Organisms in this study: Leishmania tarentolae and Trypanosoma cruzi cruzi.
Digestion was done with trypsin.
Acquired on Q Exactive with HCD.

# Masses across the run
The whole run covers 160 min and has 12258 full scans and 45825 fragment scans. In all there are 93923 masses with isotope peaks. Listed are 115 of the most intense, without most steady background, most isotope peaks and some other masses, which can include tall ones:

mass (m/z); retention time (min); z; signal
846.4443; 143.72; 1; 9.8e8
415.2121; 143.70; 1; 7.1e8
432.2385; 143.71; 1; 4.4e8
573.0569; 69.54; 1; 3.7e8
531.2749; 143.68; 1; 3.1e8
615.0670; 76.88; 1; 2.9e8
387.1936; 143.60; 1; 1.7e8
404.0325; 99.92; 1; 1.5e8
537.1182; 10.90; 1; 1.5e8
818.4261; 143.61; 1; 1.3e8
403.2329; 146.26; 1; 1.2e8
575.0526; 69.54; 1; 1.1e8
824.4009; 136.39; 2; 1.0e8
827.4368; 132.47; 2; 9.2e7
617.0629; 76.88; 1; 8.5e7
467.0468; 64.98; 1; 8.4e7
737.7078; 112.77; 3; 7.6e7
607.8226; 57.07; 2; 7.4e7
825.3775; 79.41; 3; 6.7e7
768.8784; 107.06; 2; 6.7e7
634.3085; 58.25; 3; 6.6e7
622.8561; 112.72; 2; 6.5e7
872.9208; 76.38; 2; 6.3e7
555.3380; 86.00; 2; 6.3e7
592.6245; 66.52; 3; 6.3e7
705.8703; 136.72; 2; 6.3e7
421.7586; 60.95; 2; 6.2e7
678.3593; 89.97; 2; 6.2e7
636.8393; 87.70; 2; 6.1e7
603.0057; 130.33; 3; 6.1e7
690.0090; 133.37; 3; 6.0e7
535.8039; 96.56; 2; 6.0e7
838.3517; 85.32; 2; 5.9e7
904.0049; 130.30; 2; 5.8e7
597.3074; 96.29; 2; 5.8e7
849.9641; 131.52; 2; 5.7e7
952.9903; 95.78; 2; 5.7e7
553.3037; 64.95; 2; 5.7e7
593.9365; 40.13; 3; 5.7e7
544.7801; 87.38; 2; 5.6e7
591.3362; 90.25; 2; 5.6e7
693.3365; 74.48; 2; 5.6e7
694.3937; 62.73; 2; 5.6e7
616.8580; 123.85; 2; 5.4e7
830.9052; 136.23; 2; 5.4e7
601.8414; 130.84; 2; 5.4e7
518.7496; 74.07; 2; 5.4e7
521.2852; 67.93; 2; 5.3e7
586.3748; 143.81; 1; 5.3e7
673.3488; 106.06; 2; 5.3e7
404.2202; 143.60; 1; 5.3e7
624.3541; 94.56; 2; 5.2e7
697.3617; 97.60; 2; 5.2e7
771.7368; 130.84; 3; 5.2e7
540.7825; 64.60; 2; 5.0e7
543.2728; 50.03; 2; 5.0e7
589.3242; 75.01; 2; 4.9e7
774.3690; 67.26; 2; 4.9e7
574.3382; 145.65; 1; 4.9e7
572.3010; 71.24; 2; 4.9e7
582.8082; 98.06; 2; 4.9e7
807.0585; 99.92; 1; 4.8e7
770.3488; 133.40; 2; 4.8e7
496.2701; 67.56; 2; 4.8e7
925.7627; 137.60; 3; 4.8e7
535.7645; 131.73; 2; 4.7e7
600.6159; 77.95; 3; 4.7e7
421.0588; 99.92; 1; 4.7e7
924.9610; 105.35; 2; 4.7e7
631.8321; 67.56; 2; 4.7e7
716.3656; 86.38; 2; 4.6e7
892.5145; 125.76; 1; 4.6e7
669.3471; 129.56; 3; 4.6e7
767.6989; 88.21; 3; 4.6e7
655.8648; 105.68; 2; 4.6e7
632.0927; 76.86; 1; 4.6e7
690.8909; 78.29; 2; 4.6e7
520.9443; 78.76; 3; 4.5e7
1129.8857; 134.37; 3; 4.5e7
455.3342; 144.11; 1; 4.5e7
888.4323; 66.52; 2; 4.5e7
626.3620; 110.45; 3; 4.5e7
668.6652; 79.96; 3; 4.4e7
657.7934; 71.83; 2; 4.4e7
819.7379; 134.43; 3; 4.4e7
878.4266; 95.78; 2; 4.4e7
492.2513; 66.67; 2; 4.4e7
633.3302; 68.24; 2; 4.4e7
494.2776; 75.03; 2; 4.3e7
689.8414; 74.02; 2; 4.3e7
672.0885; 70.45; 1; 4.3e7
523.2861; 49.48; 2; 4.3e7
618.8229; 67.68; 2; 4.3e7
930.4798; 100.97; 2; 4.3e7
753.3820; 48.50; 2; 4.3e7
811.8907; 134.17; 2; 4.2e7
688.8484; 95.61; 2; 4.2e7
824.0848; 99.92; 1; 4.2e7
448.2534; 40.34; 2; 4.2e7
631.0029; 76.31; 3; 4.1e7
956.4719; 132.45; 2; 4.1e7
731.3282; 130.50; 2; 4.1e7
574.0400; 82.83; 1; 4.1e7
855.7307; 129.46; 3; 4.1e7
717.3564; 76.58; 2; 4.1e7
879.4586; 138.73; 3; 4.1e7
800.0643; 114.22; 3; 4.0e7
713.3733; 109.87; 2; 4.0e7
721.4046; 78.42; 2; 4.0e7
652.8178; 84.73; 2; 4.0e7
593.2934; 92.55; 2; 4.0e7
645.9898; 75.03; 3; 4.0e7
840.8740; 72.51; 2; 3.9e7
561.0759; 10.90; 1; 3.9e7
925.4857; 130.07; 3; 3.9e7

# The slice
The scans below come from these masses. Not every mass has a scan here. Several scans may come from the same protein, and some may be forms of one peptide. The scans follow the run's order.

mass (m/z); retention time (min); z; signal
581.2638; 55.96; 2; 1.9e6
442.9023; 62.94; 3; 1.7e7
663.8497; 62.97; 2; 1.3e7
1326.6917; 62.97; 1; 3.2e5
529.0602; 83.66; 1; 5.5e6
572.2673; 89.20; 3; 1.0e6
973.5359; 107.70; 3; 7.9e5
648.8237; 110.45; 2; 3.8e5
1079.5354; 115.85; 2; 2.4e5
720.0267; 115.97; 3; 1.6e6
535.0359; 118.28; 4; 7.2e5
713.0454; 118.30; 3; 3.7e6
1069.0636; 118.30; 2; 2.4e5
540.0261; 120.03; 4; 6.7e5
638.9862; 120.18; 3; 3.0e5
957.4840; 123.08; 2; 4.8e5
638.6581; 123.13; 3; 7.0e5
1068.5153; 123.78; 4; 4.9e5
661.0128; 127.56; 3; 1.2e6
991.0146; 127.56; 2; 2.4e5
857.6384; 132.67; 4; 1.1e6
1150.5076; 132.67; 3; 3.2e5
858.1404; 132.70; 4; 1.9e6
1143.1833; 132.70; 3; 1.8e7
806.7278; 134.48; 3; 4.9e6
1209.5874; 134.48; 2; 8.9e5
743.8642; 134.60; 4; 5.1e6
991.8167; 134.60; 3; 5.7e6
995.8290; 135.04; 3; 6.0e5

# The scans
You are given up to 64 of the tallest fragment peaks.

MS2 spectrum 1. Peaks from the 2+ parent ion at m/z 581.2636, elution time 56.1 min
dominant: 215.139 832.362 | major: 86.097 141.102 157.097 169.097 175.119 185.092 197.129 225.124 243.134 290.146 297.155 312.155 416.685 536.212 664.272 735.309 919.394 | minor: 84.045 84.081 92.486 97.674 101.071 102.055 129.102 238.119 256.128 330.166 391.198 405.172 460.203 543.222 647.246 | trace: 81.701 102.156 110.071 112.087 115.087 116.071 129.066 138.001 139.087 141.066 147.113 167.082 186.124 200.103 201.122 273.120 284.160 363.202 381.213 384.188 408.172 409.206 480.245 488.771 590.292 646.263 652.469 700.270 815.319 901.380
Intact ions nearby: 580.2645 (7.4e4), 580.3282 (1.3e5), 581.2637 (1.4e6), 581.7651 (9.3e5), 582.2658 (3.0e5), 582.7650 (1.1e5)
Assignments:
175.119  y1 +R
290.146  y2 +D
405.172  y3 +D
536.212  y4 +M
664.272  y5 +Q
735.309  y6 +A
832.362  y7 +P
416.685  y7^2+
919.394  y8 +S
460.203  y8^2+
243.134  b2 +EL
330.166  b3 +S
273.120  y2-NH3
646.263  y5-H2O
647.246  y5-NH3
408.172  y7-NH3^2+
901.380  y8-H2O
225.124  b2-H2O
312.155  b3-H2O
409.206  b4-H2O
480.245  b5-H2O
102.055  a1
215.139  a2
141.102  PA-CO internal
157.097  SP-CO internal
167.082  SP-H2O internal
169.097  PA internal
185.092  SP internal
200.103  AQ internal
201.122  LS internal
238.119  SPA-H2O internal
256.128  SPA internal
297.155  PAQ internal
384.188  SPAQ internal
543.222  PAQMD internal
84.045  E-H2O immonium
86.097  L/I immonium
101.071  Q immonium
112.087  R-NH3 immonium
Best hit: ELSPAQMDDR
Est. probability: 99%

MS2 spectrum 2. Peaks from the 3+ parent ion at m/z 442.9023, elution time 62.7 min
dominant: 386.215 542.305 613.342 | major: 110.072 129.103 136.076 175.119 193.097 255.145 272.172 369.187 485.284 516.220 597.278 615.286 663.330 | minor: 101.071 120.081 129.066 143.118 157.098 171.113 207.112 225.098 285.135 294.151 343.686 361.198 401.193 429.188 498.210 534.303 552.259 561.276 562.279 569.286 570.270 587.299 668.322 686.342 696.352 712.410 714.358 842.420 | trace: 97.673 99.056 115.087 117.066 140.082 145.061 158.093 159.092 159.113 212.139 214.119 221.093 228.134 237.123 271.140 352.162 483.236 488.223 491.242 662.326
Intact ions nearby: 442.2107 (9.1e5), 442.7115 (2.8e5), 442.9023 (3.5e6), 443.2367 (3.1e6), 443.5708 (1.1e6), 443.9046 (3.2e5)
Assignments:
175.119  y1 +R
272.172  y2 +P
386.215  y3 +N
485.284  y4 +V
542.305  y5 +G
613.342  y6 +A
712.410  y7 +V
145.061  b2 +GS
429.188  b4 +FH
516.220  b5 +S
615.286  b6 +V
714.358  b7 +V
842.420  b9 +AG
158.093  y1-NH3
255.145  y2-NH3
369.187  y3-NH3
498.210  b5-H2O
597.278  b6-H2O
696.352  b7-H2O
117.066  a2
401.193  a4
488.223  a5
101.071  AG-CO internal
129.066  AG internal
129.103  GV-CO internal
143.118  VA-CO internal
157.098  GV internal
171.113  VA internal
214.119  VN internal
225.098  HS internal
228.134  VAG internal
271.140  GVN internal
285.135  FH internal
110.072  H immonium
120.081  F immonium
Best hit: GSFHSVVAGVNPR
Est. probability: 99%

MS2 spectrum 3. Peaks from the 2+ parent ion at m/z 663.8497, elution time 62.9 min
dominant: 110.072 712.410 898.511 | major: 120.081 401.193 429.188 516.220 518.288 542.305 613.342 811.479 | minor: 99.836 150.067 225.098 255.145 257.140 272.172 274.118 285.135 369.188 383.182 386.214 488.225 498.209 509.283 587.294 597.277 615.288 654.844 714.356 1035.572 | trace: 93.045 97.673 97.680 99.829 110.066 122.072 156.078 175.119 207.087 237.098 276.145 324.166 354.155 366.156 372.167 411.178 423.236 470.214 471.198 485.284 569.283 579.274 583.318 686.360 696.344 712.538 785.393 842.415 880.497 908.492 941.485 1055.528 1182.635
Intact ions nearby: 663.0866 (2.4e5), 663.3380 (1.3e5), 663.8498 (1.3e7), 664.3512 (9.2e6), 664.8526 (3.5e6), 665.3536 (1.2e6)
Same neutral mass as scan 2, in a different charge state and at about the same time. Recurring here: that scan's b9, y1, y2, y3, y4, y5, y6 and y7.
Assignments:
175.119  y1 +R
272.172  y2 +P
386.214  y3 +N
485.284  y4 +V
542.305  y5 +G
613.342  y6 +A
712.410  y7 +V
811.479  y8 +V
898.511  y9 +S
1035.572  y10 +H
518.288  y10^2+
1182.635  y11 +F
429.188  b4
516.220  b5 +S
615.288  b6 +V
714.356  b7 +V
785.393  b8 +A
842.415  b9 +G
941.485  b10 +V
1055.528  b11 +N
255.145  y2-NH3
369.188  y3-NH3
880.497  y9-H2O
509.283  y10-H2O^2+
274.118  b3-H2O
411.178  b4-H2O
498.209  b5-H2O
597.277  b6-H2O
696.344  b7-H2O
401.193  a4
488.225  a5
587.294  a6
686.360  a7
654.844  p-H2O^2+
207.087  HS-H2O internal
225.098  HS internal
257.140  FH-CO internal
285.135  FH internal
324.166  HSV internal
354.155  SFH-H2O internal
372.167  SFH internal
423.236  HSVV internal
110.072  H immonium
120.081  F immonium
Best hit: GSFHSVVAGVNPR
Est. probability: 99%

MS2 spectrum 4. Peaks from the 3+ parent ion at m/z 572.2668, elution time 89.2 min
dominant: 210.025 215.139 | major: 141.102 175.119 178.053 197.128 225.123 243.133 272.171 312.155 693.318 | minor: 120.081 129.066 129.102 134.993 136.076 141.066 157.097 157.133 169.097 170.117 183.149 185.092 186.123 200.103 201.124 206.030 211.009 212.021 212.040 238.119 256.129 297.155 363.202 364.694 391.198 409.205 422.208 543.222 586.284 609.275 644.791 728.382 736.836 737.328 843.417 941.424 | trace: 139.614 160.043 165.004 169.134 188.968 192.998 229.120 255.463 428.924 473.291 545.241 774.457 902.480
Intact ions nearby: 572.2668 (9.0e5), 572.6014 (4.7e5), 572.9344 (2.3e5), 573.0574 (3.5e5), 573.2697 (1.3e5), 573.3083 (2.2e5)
Relative to scan 1, this peptide measures about 553.27 Da heavier. Shared peaks include scan 1's b2 and y1. Moved by the same mass, divided by the ion's charge: scan 1's y2 to 843.417 (y6 here), y7^2+ to 693.318 (y11^2+ here), y8^2+ to 736.836 (y12^2+ here).
Assignments:
175.119  y1 +R
728.382  y5
364.694  y5^2+
843.417  y6 +D
422.208  y6^2+
545.241  y8^2+ +MD
609.275  y9^2+ +Q
644.791  y10^2+ +A
693.318  y11^2+ +P
736.836  y12^2+ +S
243.133  b2 +EL
941.424  y7-NH3
225.123  b2-H2O
312.155  b3-H2O
409.205  b4-H2O
215.139  a2
141.102  PA-CO internal
157.097  SP-CO internal
169.097  PA internal
185.092  SP internal
200.103  AQ internal
201.124  LS internal
238.119  SPA-H2O internal
256.129  SPA internal
297.155  PAQ internal
543.222  PAQMD internal
120.081  F immonium
136.076  Y immonium
Best hit: ELSPAQMDDRFSYR
Est. probability: 99%

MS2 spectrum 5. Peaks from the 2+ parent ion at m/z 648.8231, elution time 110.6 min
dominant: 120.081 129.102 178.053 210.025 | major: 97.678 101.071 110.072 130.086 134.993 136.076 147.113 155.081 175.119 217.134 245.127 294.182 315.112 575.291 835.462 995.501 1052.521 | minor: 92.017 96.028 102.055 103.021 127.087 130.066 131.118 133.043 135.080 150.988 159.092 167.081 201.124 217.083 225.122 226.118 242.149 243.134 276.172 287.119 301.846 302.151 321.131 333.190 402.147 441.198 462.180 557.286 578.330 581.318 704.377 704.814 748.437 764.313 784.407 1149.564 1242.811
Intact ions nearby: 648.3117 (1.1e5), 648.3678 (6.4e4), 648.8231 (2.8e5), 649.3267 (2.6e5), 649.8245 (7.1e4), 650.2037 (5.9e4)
Assignments:
147.113  y1 +K
294.182  y2 +F
578.330  y5 +NGL
748.437  y7 +VA
835.462  y8 +S
995.501  y9 +C[Carbamidomethyl]
1052.521  y10 +G
1149.564  y11 +P
575.291  y11^2+
245.127  b2 +FP
302.151  b3 +G
462.180  b4 +C[Carbamidomethyl]
129.102  y1-H2O
130.086  y1-NH3
276.172  y2-H2O
217.134  a2
127.087  PG-CO internal
155.081  PG internal
315.112  PGC[Carbamidomethyl] internal
402.147  PGC[Carbamidomethyl]S internal
120.081  F immonium
133.043  C(cam) immonium
Best hit: FPGC[Carbamidomethyl]SVANGLFK
Est. probability: 99%

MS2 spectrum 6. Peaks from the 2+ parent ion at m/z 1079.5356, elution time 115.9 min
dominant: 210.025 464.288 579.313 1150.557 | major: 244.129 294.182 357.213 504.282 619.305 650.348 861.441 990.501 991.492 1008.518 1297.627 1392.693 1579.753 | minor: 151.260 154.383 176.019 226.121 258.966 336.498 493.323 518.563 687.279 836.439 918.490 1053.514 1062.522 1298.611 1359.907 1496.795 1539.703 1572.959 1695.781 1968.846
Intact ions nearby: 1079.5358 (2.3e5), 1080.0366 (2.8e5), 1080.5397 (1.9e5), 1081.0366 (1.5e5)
Assignments:
294.182  y2 +FK
464.288  y4 +GL
579.313  y5 +N[Deamidated]
650.348  y6 +A
836.439  y8 +SV
1053.514  y10 +GC[Carbamidomethyl]
1150.557  y11 +P
1297.627  y12 +F
244.129  b2 +DK
357.213  b3 +I
504.282  b4 +F
619.305  b5 +D
861.441  b7 +NK
1008.518  b8 +F
1579.753  b14
226.121  b2-H2O
990.501  b8-H2O
991.492  b8-NH3
Best hit: DKIFDNKFPGC[Carbamidomethyl]SVAN[Deamidated]GLFK
Est. probability: 99%

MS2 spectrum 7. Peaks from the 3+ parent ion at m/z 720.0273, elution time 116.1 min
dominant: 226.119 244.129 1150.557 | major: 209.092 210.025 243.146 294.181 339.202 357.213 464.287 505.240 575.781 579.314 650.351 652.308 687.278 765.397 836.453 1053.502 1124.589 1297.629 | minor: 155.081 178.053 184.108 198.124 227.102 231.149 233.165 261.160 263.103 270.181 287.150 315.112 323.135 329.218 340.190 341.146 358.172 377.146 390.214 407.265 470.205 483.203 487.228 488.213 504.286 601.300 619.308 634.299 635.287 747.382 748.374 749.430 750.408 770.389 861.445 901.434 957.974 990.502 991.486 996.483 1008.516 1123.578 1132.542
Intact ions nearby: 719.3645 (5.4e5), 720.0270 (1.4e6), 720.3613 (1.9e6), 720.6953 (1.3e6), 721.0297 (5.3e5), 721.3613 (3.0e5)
Same neutral mass as scan 6, at another charge and at about the same time. Recurring here: scan 6's y2, y4, y5, y6, y8, y10, y11 and y12.
Assignments:
294.181  y2 +FK
407.265  y3 +L
464.287  y4 +G
579.314  y5 +N[Deamidated]
650.351  y6 +A
836.453  y8 +SV
996.483  y9 +C[Carbamidomethyl]
1053.502  y10 +G
1150.557  y11 +P
575.781  y11^2+
1297.629  y12 +F
770.389  y14^2+ +NK
901.434  y16^2+ +FD
957.974  y17^2+ +I
244.129  b2 +DK
357.213  b3 +I
504.286  b4 +F
619.308  b5 +D
861.445  b7 +NK
1008.516  b8 +F
1132.542  y11-H2O
226.119  b2-H2O
227.102  b2-NH3
339.202  b3-H2O
340.190  b3-NH3
601.300  b5-H2O
358.172  b6-H2O^2+
990.502  b8-H2O
991.486  b8-NH3
329.218  a3
155.081  PG internal
233.165  IF-CO internal
243.146  NK internal
261.160  IF internal
263.103  FD internal
315.112  PGC[Carbamidomethyl] internal
377.146  FDN internal
390.214  NKF internal
505.240  FDNK internal
Best hit: DKIFDNKFPGC[Carbamidomethyl]SVAN[Deamidated]GLFK
Est. probability: 99%

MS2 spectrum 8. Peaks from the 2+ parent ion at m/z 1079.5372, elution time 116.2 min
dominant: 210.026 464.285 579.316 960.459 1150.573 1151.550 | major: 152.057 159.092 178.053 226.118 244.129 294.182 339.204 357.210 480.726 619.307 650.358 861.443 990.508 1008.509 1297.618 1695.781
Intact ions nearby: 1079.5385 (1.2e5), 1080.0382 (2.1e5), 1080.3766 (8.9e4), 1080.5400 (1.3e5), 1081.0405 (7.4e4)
The same neutral mass as scan 7, at another charge and at about the same time. The peaks in common include scan 7's b5, b7, b8, y2, y4, y5, y6 and y12.
Assignments:
294.182  y2 +FK
464.285  y4 +GL
579.316  y5 +N[Deamidated]
650.358  y6 +A
1297.618  y12
244.129  b2 +DK
357.210  b3 +I
619.307  b5 +FD
861.443  b7 +NK
1008.509  b8 +F
226.118  b2-H2O
339.204  b3-H2O
990.508  b8-H2O
Best hit: DKIFDNKFPGC[Carbamidomethyl]SVAN[Deamidated]GLFK
Est. probability: 99%

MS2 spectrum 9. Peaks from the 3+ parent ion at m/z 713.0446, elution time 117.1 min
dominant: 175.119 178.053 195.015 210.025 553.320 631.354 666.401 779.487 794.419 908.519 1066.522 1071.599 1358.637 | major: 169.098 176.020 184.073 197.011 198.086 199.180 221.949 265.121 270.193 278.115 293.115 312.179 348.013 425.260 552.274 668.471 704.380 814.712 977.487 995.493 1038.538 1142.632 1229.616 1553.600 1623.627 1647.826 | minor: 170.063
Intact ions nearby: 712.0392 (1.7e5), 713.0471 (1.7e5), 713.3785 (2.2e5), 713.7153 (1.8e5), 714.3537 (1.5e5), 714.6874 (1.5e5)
Assignments:
175.119  y1 +R
312.179  y2 +H
425.260  y3 +L
553.320  y4 +Q
666.401  y5 +I
779.487  y6 +L
908.519  y7 +E
1071.599  y8 +Y
1142.632  y9 +A
270.193  b2 +RI
631.354  b5 +PTY
794.419  b6 +Y
995.493  b8 +NS
1066.522  b9 +A
1229.616  b10 +Y
1358.637  b11 +E
977.487  b8-H2O
1038.538  a9
278.115  YN internal
293.115  YE internal
Best hit: RIPTYYNSAYELIQLHR
Est. probability: 99%

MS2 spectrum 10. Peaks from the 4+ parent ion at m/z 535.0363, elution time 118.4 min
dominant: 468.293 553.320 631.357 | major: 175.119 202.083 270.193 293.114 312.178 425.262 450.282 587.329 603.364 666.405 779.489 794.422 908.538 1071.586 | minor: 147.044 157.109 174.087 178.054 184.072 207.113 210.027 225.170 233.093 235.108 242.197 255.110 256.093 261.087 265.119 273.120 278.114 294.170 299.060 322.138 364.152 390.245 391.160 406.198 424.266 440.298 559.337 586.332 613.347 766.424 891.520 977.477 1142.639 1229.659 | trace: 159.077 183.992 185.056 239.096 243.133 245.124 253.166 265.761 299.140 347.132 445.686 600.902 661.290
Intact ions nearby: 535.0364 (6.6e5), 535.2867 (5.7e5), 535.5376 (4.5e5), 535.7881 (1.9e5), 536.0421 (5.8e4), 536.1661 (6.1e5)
Same neutral mass as scan 9, at another charge. Recurring here: that scan's y2, y3, y4, y5, y6, y7, y8 and y9.
Assignments:
175.119  y1 +R
312.178  y2 +H
425.262  y3 +L
553.320  y4 +Q
666.405  y5 +I
779.489  y6 +L
390.245  y6^2+
908.538  y7 +E
1071.586  y8 +Y
1142.639  y9 +A
1229.659  y10 +S
270.193  b2 +RI
468.293  b4 +PT
631.357  b5 +Y
794.422  b6 +Y
157.109  y1-H2O
294.170  y2-H2O
253.166  b2-NH3
450.282  b4-H2O
613.347  b5-H2O
977.477  b8-H2O
242.197  a2
440.298  a4
603.364  a5
766.424  a6
159.077  SA internal
174.087  NS-CO internal
184.072  NS-H2O internal
202.083  NS internal
207.113  AY-CO internal
235.108  AY internal
243.133  EL internal
255.110  NSA-H2O internal
265.119  TY internal
273.120  NSA internal
278.114  YN internal
293.114  YE internal
322.138  SAY internal
364.152  AYE internal
406.198  YEL internal
Best hit: RIPTYYNSAYELIQLHR
Est. probability: 99%

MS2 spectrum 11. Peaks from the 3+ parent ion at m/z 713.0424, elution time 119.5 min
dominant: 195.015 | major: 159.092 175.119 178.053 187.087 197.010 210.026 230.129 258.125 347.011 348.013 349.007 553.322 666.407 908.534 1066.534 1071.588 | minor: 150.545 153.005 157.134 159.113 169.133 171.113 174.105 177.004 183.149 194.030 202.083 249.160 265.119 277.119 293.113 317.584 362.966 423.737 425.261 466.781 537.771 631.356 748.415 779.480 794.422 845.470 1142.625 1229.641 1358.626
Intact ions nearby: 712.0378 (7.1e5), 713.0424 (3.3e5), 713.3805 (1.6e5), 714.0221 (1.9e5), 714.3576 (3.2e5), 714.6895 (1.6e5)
The same precursor as scan 9, but 2 min later. Recurring here: scan 9's y1, y3, y4, y5, y6, y7, y8 and y9.
Assignments:
175.119  y1 +R
425.261  y3 +LH
553.322  y4 +Q
666.407  y5 +I
779.480  y6 +L
908.534  y7 +E
1071.588  y8 +Y
1142.625  y9 +A
1229.641  y10 +S
631.356  b5
794.422  b6 +Y
1066.534  b9 +NSA
1358.626  b11 +YE
Best hit: RIPTYYNSAYELIQLHR
Est. probability: 99%

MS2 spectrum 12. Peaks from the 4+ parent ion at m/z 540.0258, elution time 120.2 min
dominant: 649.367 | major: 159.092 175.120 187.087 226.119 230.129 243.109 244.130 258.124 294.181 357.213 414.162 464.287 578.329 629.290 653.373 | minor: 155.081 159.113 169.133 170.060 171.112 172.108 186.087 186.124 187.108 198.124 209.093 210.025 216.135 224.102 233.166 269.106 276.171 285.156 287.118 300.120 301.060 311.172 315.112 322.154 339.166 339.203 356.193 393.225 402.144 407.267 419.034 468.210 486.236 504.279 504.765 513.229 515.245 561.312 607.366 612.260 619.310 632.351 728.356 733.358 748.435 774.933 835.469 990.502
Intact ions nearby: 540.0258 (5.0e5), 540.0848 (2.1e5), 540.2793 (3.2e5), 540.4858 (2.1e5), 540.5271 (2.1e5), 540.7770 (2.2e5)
Compared with scan 6, this peptide measures about 0.98 Da lighter. Recurring here: scan 6's b2, b3, b4, b5, y2 and y4. Moved by the same mass: scan 6's y5 to 578.329, y6 to 649.367, y8 to 835.469.
Assignments:
294.181  y2 +FK
407.267  y3 +L
464.287  y4 +G
578.329  y5 +N
649.367  y6 +A
748.435  y7 +V
835.469  y8 +S
244.130  b2 +DK
357.213  b3 +I
504.279  b4 +F
619.310  b5 +D
733.358  b6 +N
504.765  b8^2+ +KF
276.171  y2-H2O
561.312  y5-NH3
632.351  y6-NH3
226.119  b2-H2O
339.203  b3-H2O
990.502  b8-H2O
216.135  a2
155.081  PG internal
159.113  SV-CO internal
171.112  VA internal
186.087  AN internal
187.108  SV internal
243.109  ANG internal
285.156  VAN internal
315.112  PGC[Carbamidomethyl] internal
356.193  ANGL internal
402.144  PGC[Carbamidomethyl]S internal
Best hit: DKIFDNKFPGC[Carbamidomethyl]SVANGLFK
Est. probability: 99%

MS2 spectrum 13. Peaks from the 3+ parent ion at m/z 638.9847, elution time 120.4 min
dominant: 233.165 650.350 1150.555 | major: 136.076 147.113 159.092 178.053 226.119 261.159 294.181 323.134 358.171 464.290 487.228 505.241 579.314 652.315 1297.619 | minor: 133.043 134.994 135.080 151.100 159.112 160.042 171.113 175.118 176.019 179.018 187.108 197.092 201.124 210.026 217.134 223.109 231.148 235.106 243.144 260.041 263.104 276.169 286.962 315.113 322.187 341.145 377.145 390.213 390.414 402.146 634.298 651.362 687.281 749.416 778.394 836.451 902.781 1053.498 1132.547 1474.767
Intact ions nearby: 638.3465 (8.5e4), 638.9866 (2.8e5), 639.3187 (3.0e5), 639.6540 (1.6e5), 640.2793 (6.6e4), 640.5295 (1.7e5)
Relative to scan 6, this peptide measures about 243.12 Da lighter. Recurring here: that scan's y2, y4, y5, y6, y8, y10, y11 and y12. Moved by the same mass: that scan's b4 to 261.159 (b2 here).
Assignments:
147.113  y1 +K
294.181  y2 +F
464.290  y4 +GL
579.314  y5 +N[Deamidated]
650.350  y6 +A
749.416  y7 +V
836.451  y8 +S
1053.498  y10 +GC[Carbamidomethyl]
1150.555  y11 +P
1297.619  y12 +F
261.159  b2 +IF
276.169  y2-H2O
1132.547  y11-H2O
233.165  a2
159.112  SV-CO internal
171.113  VA internal
187.108  SV internal
235.106  FD-CO internal
243.144  NK internal
263.104  FD internal
315.113  PGC[Carbamidomethyl] internal
358.171  DNK internal
377.145  FDN internal
390.213  NKF internal
402.146  PGC[Carbamidomethyl]S internal
505.241  FDNK internal
133.043  C(cam) immonium
Best hit: IFDNKFPGC[Carbamidomethyl]SVAN[Deamidated]GLFK
Est. probability: 99%

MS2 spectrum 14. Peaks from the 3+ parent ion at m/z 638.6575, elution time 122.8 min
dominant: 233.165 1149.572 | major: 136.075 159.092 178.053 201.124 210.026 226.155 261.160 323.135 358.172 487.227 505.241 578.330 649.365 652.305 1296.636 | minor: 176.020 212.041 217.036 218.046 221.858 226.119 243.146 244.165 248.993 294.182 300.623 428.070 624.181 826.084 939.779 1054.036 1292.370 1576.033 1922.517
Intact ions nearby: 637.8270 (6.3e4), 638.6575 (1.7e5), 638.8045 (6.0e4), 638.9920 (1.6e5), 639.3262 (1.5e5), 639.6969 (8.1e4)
Compared with scan 13, the neutral mass is about 0.98 Da lighter. Recurring here: scan 13's b2 and y2. Moved by the same mass: scan 13's y5 to 578.330, y6 to 649.365, y11 to 1149.572, y12 to 1296.636.
Assignments:
294.182  y2 +FK
578.330  y5 +NGL
649.365  y6 +A
1149.572  y11
1296.636  y12 +F
261.160  b2 +IF
358.172  b3-H2O
233.165  a2
243.146  NK internal
505.241  FDNK internal
Best hit: IFDNKFPGC[Carbamidomethyl]SVANGLFK
Est. probability: 90%

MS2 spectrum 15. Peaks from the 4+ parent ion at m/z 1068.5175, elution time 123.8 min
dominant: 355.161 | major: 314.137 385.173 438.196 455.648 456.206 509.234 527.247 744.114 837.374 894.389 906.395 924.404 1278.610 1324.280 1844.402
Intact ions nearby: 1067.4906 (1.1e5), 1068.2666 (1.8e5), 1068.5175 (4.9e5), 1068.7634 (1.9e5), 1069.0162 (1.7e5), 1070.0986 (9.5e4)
Assignments:
314.137  b3 +TPD
385.173  b4 +A
456.206  b5 +A
527.247  b6 +A
837.374  b8 +YF
924.404  b9 +S
438.196  b5-H2O
509.234  b6-H2O
906.395  b9-H2O
355.161  PEQ internal
Best hit: TPDAAAYFSPEQYTATNNWPNYWQHPTEKHVVPRPR via the M+2 peak
Est. probability: 55%
Other possibilities: another sequence or form (45%)

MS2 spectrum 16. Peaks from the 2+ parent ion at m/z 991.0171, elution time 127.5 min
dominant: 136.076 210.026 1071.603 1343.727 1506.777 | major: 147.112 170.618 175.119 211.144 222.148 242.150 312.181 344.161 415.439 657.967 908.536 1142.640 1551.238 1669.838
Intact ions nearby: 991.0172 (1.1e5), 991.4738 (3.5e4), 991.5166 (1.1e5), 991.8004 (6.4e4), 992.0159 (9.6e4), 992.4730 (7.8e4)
Relative to scan 11, the neutral mass is about 156.09 Da lighter. The peaks in common include scan 11's y1, y7, y8 and y9.
Assignments:
175.119  y1 +R
312.181  y2 +H
908.536  y7
1071.603  y8 +Y
1142.640  y9 +A
1343.727  y11 +NS
1506.777  y12 +Y
211.144  b2 +IP
1669.838  b14
242.150  IQ internal
136.076  Y immonium
Best hit: IPTYYNSAYELIQLHR
Est. probability: 99%

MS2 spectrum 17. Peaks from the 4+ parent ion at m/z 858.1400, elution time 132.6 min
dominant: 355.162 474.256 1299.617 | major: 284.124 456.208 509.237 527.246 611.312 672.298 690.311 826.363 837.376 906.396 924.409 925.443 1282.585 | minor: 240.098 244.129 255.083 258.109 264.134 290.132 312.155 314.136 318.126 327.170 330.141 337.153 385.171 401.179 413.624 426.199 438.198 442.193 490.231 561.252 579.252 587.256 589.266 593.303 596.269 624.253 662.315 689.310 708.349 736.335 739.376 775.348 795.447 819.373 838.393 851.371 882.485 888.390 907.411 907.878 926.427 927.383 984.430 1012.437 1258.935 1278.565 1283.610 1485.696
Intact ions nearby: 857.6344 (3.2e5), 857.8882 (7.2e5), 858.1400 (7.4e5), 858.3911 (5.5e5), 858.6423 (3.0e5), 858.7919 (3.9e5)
Assignments:
474.256  y4
611.312  y5 +H
739.376  y6 +Q
925.443  y7 +W
1299.617  y10 +PNY
1485.696  y11 +W
314.136  b3 +TPD
385.171  b4 +A
456.208  b5 +A
527.246  b6 +A
690.311  b7 +Y
837.376  b8 +F
924.409  b9 +S
1278.565  b12 +PEQ
593.303  y5-H2O
1282.585  y10-NH3
438.198  b5-H2O
509.237  b6-H2O
672.298  b7-H2O
819.373  b8-H2O
906.396  b9-H2O
662.315  a7
240.098  EQ-H2O internal
258.109  EQ internal
284.124  PDA internal
330.141  TNN internal
337.153  PEQ-H2O internal
355.162  PEQ internal
401.179  ATNN internal
426.199  PDAAA internal
442.193  SPEQ internal
589.266  PDAAAY internal
826.363  PNYWQH internal
Best hit: TPDAAAYFSPEQYTATNNWPNYWQHPTEK via the M+2 peak
Est. probability: 98%

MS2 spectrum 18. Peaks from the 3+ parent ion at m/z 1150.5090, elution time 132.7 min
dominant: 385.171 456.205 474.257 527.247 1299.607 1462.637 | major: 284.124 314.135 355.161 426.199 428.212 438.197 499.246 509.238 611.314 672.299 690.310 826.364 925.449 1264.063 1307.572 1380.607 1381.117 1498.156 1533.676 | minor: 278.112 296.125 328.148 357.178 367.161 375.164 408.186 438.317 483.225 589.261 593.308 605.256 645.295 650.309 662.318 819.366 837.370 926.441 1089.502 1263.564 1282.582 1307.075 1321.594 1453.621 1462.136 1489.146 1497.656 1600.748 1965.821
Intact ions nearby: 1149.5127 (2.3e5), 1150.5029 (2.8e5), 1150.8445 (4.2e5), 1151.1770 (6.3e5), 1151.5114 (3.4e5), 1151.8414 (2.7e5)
Assignments:
474.257  y4
611.314  y5 +H
925.449  y7 +WQ
1299.607  y10 +PNY
650.309  y10^2+
1263.564  y20^2+
1307.075  y21^2+ +S
1380.607  y22^2+ +F
1462.136  y23^2+ +Y
1497.656  y24^2+ +A
314.135  b3 +TPD
385.171  b4 +A
456.205  b5 +A
527.247  b6 +A
690.310  b7 +Y
837.370  b8 +F
593.308  y5-H2O
1282.582  y10-NH3
1453.621  y23-NH3^2+
1489.146  y24-NH3^2+
296.125  b3-H2O
367.161  b4-H2O
438.197  b5-H2O
509.238  b6-H2O
672.299  b7-H2O
819.366  b8-H2O
357.178  a4
428.212  a5
662.318  a7
278.112  NY internal
284.124  PDA internal
328.148  PTE internal
355.161  PDAA internal
375.164  PNY internal
426.199  PDAAA internal
589.261  PDAAAY internal
826.364  PNYWQH internal
1264.063  y20^2+ isotope
1307.572  y21^2+ isotope
1381.117  y22^2+ isotope
1498.156  y24^2+ isotope
Best hit: TPDAAAYFSPEQYTATNNWPNYWQHPTEK, carrying a sodium ion in place of a proton (+21.982 Da) at an undetermined site
Est. probability: 40%
Other possibilities: another sequence or form (60%)

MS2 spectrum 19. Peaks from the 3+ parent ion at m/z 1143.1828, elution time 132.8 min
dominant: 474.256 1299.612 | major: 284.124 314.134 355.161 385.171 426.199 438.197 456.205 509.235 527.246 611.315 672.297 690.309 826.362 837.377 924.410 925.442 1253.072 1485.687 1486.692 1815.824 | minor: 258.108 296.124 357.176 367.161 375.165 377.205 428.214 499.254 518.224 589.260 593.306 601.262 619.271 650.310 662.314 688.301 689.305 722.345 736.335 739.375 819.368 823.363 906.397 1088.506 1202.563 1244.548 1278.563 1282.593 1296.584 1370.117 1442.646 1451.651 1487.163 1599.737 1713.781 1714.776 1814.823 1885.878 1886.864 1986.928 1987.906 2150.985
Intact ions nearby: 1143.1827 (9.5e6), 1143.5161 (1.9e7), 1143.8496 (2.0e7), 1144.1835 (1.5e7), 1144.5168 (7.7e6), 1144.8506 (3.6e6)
Assignments:
377.205  y3 +TEK
474.256  y4 +P
611.315  y5 +H
739.375  y6 +Q
925.442  y7 +W
1088.506  y8 +Y
1202.563  y9 +N
1299.612  y10 +P
650.310  y10^2+
1485.687  y11 +W
1599.737  y12 +N
1713.781  y13 +N
1814.823  y14 +T
1885.878  y15 +A
1986.928  y16 +T
314.134  b3 +TPD
385.171  b4 +A
456.205  b5 +A
527.246  b6 +A
690.309  b7 +Y
837.377  b8 +F
924.410  b9 +S
1278.563  b12 +PEQ
1714.776  b16
593.306  y5-H2O
722.345  y6-NH3
1282.593  y10-NH3
1442.646  y23-NH3^2+
296.124  b3-H2O
367.161  b4-H2O
438.197  b5-H2O
509.235  b6-H2O
672.297  b7-H2O
819.368  b8-H2O
906.397  b9-H2O
357.176  a4
428.214  a5
499.254  a6
662.314  a7
258.108  EQ internal
284.124  PDA internal
355.161  PEQ internal
375.165  PNY internal
426.199  PDAAA internal
518.224  PEQY internal
589.260  PDAAAY internal
619.271  PEQYT internal
689.305  PNYWQ internal
826.362  PNYWQH internal
1486.692  y11 isotope
1815.824  y14 isotope
Best hit: TPDAAAYFSPEQYTATNNWPNYWQHPTEK
Est. probability: 99%

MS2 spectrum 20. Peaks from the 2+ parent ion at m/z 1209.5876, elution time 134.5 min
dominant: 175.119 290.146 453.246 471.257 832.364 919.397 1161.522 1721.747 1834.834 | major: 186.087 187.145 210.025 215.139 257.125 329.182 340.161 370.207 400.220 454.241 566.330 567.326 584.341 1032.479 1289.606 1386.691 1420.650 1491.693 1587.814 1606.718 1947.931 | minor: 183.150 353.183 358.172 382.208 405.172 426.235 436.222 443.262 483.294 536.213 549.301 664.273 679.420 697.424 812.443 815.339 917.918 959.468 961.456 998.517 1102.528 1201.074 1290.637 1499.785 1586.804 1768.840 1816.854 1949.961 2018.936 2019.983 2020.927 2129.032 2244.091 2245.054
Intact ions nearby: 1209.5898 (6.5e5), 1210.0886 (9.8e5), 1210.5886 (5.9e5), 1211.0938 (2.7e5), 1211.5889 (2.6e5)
Relative to scan 1, the neutral mass is about 1256.65 Da heavier. Recurring here: that scan's y1, y2, y3, y4, y5, y7 and y8. Moved by the same mass: that scan's b2 to 1499.785 (b14 here), b3 to 1586.804 (b15 here).
Assignments:
175.119  y1 +R
290.146  y2 +D
405.172  y3 +D
536.213  y4 +M
664.273  y5 +Q
832.364  y7 +PA
919.397  y8 +S
1032.479  y9 +L
1161.522  y10 +E
1289.606  y11 +K
1420.650  y12 +M
1491.693  y13 +A
1606.718  y14 +D
1721.747  y15 +D
1834.834  y16 +L
917.918  y16^2+
1947.931  y17 +I
2018.936  y18 +A
1102.528  y20^2+ +NA
215.139  b2 +TI
329.182  b3 +N
400.220  b4 +A
471.257  b5 +A
584.341  b6 +I
697.424  b7 +L
998.517  b10 +DDA
1386.691  b13 +MKE
1499.785  b14 +L
1586.804  b15 +S
2129.032  b20
815.339  y7-NH3
382.208  b4-H2O
453.246  b5-H2O
566.330  b6-H2O
679.420  b7-H2O
187.145  a2
443.262  a5
1201.074  p-NH3^2+
186.087  NA internal
257.125  NAA internal
370.207  INAA internal
1587.814  b15 isotope
Best hit: TINAAILDDAMKELSPAQMDDR
Est. probability: 99%

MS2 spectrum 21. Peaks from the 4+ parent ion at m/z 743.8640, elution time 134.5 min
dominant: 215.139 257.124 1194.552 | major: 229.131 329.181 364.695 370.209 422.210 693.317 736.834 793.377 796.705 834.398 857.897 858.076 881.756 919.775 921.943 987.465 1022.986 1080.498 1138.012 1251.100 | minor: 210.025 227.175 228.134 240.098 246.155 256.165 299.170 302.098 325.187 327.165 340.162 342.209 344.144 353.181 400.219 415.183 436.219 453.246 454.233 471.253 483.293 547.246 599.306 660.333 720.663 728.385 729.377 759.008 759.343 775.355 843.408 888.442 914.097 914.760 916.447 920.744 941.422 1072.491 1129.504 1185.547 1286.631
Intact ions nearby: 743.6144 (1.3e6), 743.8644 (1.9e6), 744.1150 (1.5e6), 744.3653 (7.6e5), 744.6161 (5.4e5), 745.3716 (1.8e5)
Assignments:
728.385  y5
364.695  y5^2+
843.408  y6 +D
422.210  y6^2+
693.317  y11^2+
736.834  y12^2+ +S
793.377  y13^2+ +L
857.897  y14^2+ +E
921.943  y15^2+ +K
987.465  y16^2+ +M
1022.986  y17^2+ +A
1080.498  y18^2+ +D
720.663  y18^3+
1138.012  y19^2+ +D
759.008  y19^3+
1194.552  y20^2+ +L
796.705  y20^3+
1251.100  y21^2+ +I
834.398  y21^3+
858.076  y22^3+ +A
881.756  y23^3+ +A
919.775  y24^3+ +N
215.139  b2 +TI
329.181  b3 +N
400.219  b4 +A
471.253  b5 +A
941.422  y7-NH3
1129.504  y19-NH3^2+
1185.547  y20-H2O^2+
453.246  b5-H2O
454.233  b5-NH3
227.175  IL internal
228.134  IN internal
256.165  AAI internal
257.124  NAA internal
299.170  INA internal
302.098  DDA internal
344.144  LDD internal
370.209  INAA internal
415.183  LDDA internal
759.343  y19^3+ isotope
Best hit: TINAAILDDAMKELSPAQMDDRFSYR via the M+1 peak
Est. probability: 99%

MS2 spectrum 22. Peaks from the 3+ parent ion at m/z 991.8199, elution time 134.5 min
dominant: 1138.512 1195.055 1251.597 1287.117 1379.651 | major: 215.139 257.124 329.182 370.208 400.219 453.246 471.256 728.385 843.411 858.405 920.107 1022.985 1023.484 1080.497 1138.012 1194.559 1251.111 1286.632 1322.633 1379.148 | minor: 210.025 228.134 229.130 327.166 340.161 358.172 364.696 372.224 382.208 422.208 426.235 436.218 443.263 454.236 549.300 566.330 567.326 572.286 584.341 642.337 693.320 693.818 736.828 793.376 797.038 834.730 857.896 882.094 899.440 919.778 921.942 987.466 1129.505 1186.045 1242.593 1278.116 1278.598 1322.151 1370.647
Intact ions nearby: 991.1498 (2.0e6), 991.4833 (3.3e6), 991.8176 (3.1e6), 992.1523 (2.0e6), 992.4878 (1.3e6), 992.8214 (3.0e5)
Assignments:
572.286  y4
728.385  y5 +R
364.696  y5^2+
843.411  y6 +D
422.208  y6^2+
693.320  y11^2+
736.828  y12^2+ +S
793.376  y13^2+ +L
857.896  y14^2+ +E
921.942  y15^2+ +K
987.466  y16^2+ +M
1022.985  y17^2+ +A
1080.497  y18^2+ +D
1138.012  y19^2+ +D
1194.559  y20^2+ +L
1379.148  y24^2+
919.778  y24^3+
215.139  b2 +TI
329.182  b3 +N
400.219  b4 +A
471.256  b5 +A
584.341  b6 +I
1129.505  y19-NH3^2+
1186.045  y20-NH3^2+
1242.593  y21-NH3^2+
1370.647  y24-NH3^2+
382.208  b4-H2O
453.246  b5-H2O
454.236  b5-NH3
566.330  b6-H2O
372.224  a4
443.263  a5
228.134  IN internal
257.124  NAA internal
370.208  INAA internal
693.818  y11^2+ isotope
858.405  y14^2+ isotope
920.107  y24^3+ isotope
1023.484  y17^2+ isotope
1138.512  y19^2+ isotope
1195.055  y20^2+ isotope
1379.651  y24^2+ isotope
Best hit: TINAAILDDAMKELSPAQMDDRFSYR via the M+2 peak
Est. probability: 99%

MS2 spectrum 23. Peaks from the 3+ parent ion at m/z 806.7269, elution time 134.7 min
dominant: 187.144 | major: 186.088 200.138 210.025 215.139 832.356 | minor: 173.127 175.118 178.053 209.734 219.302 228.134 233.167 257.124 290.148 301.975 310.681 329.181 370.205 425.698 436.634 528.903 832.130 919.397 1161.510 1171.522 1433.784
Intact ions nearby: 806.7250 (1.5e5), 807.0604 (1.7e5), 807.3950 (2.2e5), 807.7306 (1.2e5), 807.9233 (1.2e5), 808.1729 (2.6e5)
The same neutral mass as scan 20, at another charge and at about the same time. Shared peaks include that scan's b2, b3, y1, y2, y7, y8 and y10.
Assignments:
175.118  y1 +R
290.148  y2 +D
832.356  y7
919.397  y8 +S
1161.510  y10 +EL
215.139  b2 +TI
329.181  b3 +N
187.144  a2
186.088  NA internal
200.138  IN-CO internal
228.134  IN internal
257.124  NAA internal
370.205  INAA internal
Best hit: TINAAILDDAMKELSPAQMDDR
Est. probability: 90%

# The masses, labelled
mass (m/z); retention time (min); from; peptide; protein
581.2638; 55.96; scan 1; ELSPAQMDDR; Uncharacterized protein (A0A640KIW7)
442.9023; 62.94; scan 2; GSFHSVVAGVNPR; Uncharacterized protein (A0A640KIW7)
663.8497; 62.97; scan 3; GSFHSVVAGVNPR; Uncharacterized protein (A0A640KIW7)
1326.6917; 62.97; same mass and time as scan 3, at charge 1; GSFHSVVAGVNPR; Uncharacterized protein (A0A640KIW7)
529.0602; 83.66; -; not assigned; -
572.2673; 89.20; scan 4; ELSPAQMDDRFSYR; Uncharacterized protein (A0A640KIW7)
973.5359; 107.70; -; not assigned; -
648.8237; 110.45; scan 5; FPGC[Carbamidomethyl]SVANGLFK; Uncharacterized protein (A0A640KIW7)
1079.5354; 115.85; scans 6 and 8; DKIFDNKFPGC[Carbamidomethyl]SVAN[Deamidated]GLFK; Uncharacterized protein (A0A640KIW7)
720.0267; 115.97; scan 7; DKIFDNKFPGC[Carbamidomethyl]SVAN[Deamidated]GLFK; Uncharacterized protein (A0A640KIW7)
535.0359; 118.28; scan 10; RIPTYYNSAYELIQLHR; Uncharacterized protein (A0A640KIW7)
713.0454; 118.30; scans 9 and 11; RIPTYYNSAYELIQLHR; Uncharacterized protein (A0A640KIW7)
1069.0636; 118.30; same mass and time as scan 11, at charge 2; RIPTYYNSAYELIQLHR; Uncharacterized protein (A0A640KIW7)
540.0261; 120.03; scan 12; DKIFDNKFPGC[Carbamidomethyl]SVANGLFK; Uncharacterized protein (A0A640KIW7)
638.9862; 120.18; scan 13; IFDNKFPGC[Carbamidomethyl]SVAN[Deamidated]GLFK; Uncharacterized protein (A0A640KIW7)
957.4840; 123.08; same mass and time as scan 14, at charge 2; IFDNKFPGC[Carbamidomethyl]SVANGLFK; Uncharacterized protein (A0A640KIW7)
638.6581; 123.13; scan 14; IFDNKFPGC[Carbamidomethyl]SVANGLFK; Uncharacterized protein (A0A640KIW7)
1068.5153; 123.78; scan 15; TPDAAAYFSPEQYTATNNWPNYWQHPTEKHVVPRPR via the M+2 peak (uncertain); Uncharacterized protein (A0A640KIW7), if the peptide is right
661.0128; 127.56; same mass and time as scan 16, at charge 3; IPTYYNSAYELIQLHR; Uncharacterized protein (A0A640KIW7)
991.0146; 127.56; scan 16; IPTYYNSAYELIQLHR; Uncharacterized protein (A0A640KIW7)
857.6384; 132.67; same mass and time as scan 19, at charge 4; TPDAAAYFSPEQYTATNNWPNYWQHPTEK; Uncharacterized protein (A0A640KIW7)
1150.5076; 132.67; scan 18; TPDAAAYFSPEQYTATNNWPNYWQHPTEK with a sodium ion in place of a proton (+21.982 Da) (unlocalised) (only a guess); Uncharacterized protein (A0A640KIW7), if the peptide is right
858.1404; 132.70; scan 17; TPDAAAYFSPEQYTATNNWPNYWQHPTEK via the M+2 peak; Uncharacterized protein (A0A640KIW7)
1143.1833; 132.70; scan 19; TPDAAAYFSPEQYTATNNWPNYWQHPTEK; Uncharacterized protein (A0A640KIW7)
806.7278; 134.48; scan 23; TINAAILDDAMKELSPAQMDDR; Uncharacterized protein (A0A640KIW7)
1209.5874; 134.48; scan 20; TINAAILDDAMKELSPAQMDDR; Uncharacterized protein (A0A640KIW7)
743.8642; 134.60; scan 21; TINAAILDDAMKELSPAQMDDRFSYR via the M+1 peak; Uncharacterized protein (A0A640KIW7)
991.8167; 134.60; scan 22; TINAAILDDAMKELSPAQMDDRFSYR via the M+2 peak; Uncharacterized protein (A0A640KIW7)
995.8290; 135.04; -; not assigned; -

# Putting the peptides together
- Scans 1, 2, 3, 4, 5, 6, 7, 8, 9, 10, 11, 12, 13, 14, 16, 17, 19, 20, 21, 22 and 23: 11 peptides of Uncharacterized protein (LtaPh_2702300, A0A640KIW7). These scans cover residues 9-38, 51-69 and 102-156 of its 187 residues. Scans 15 and 18 may belong here too.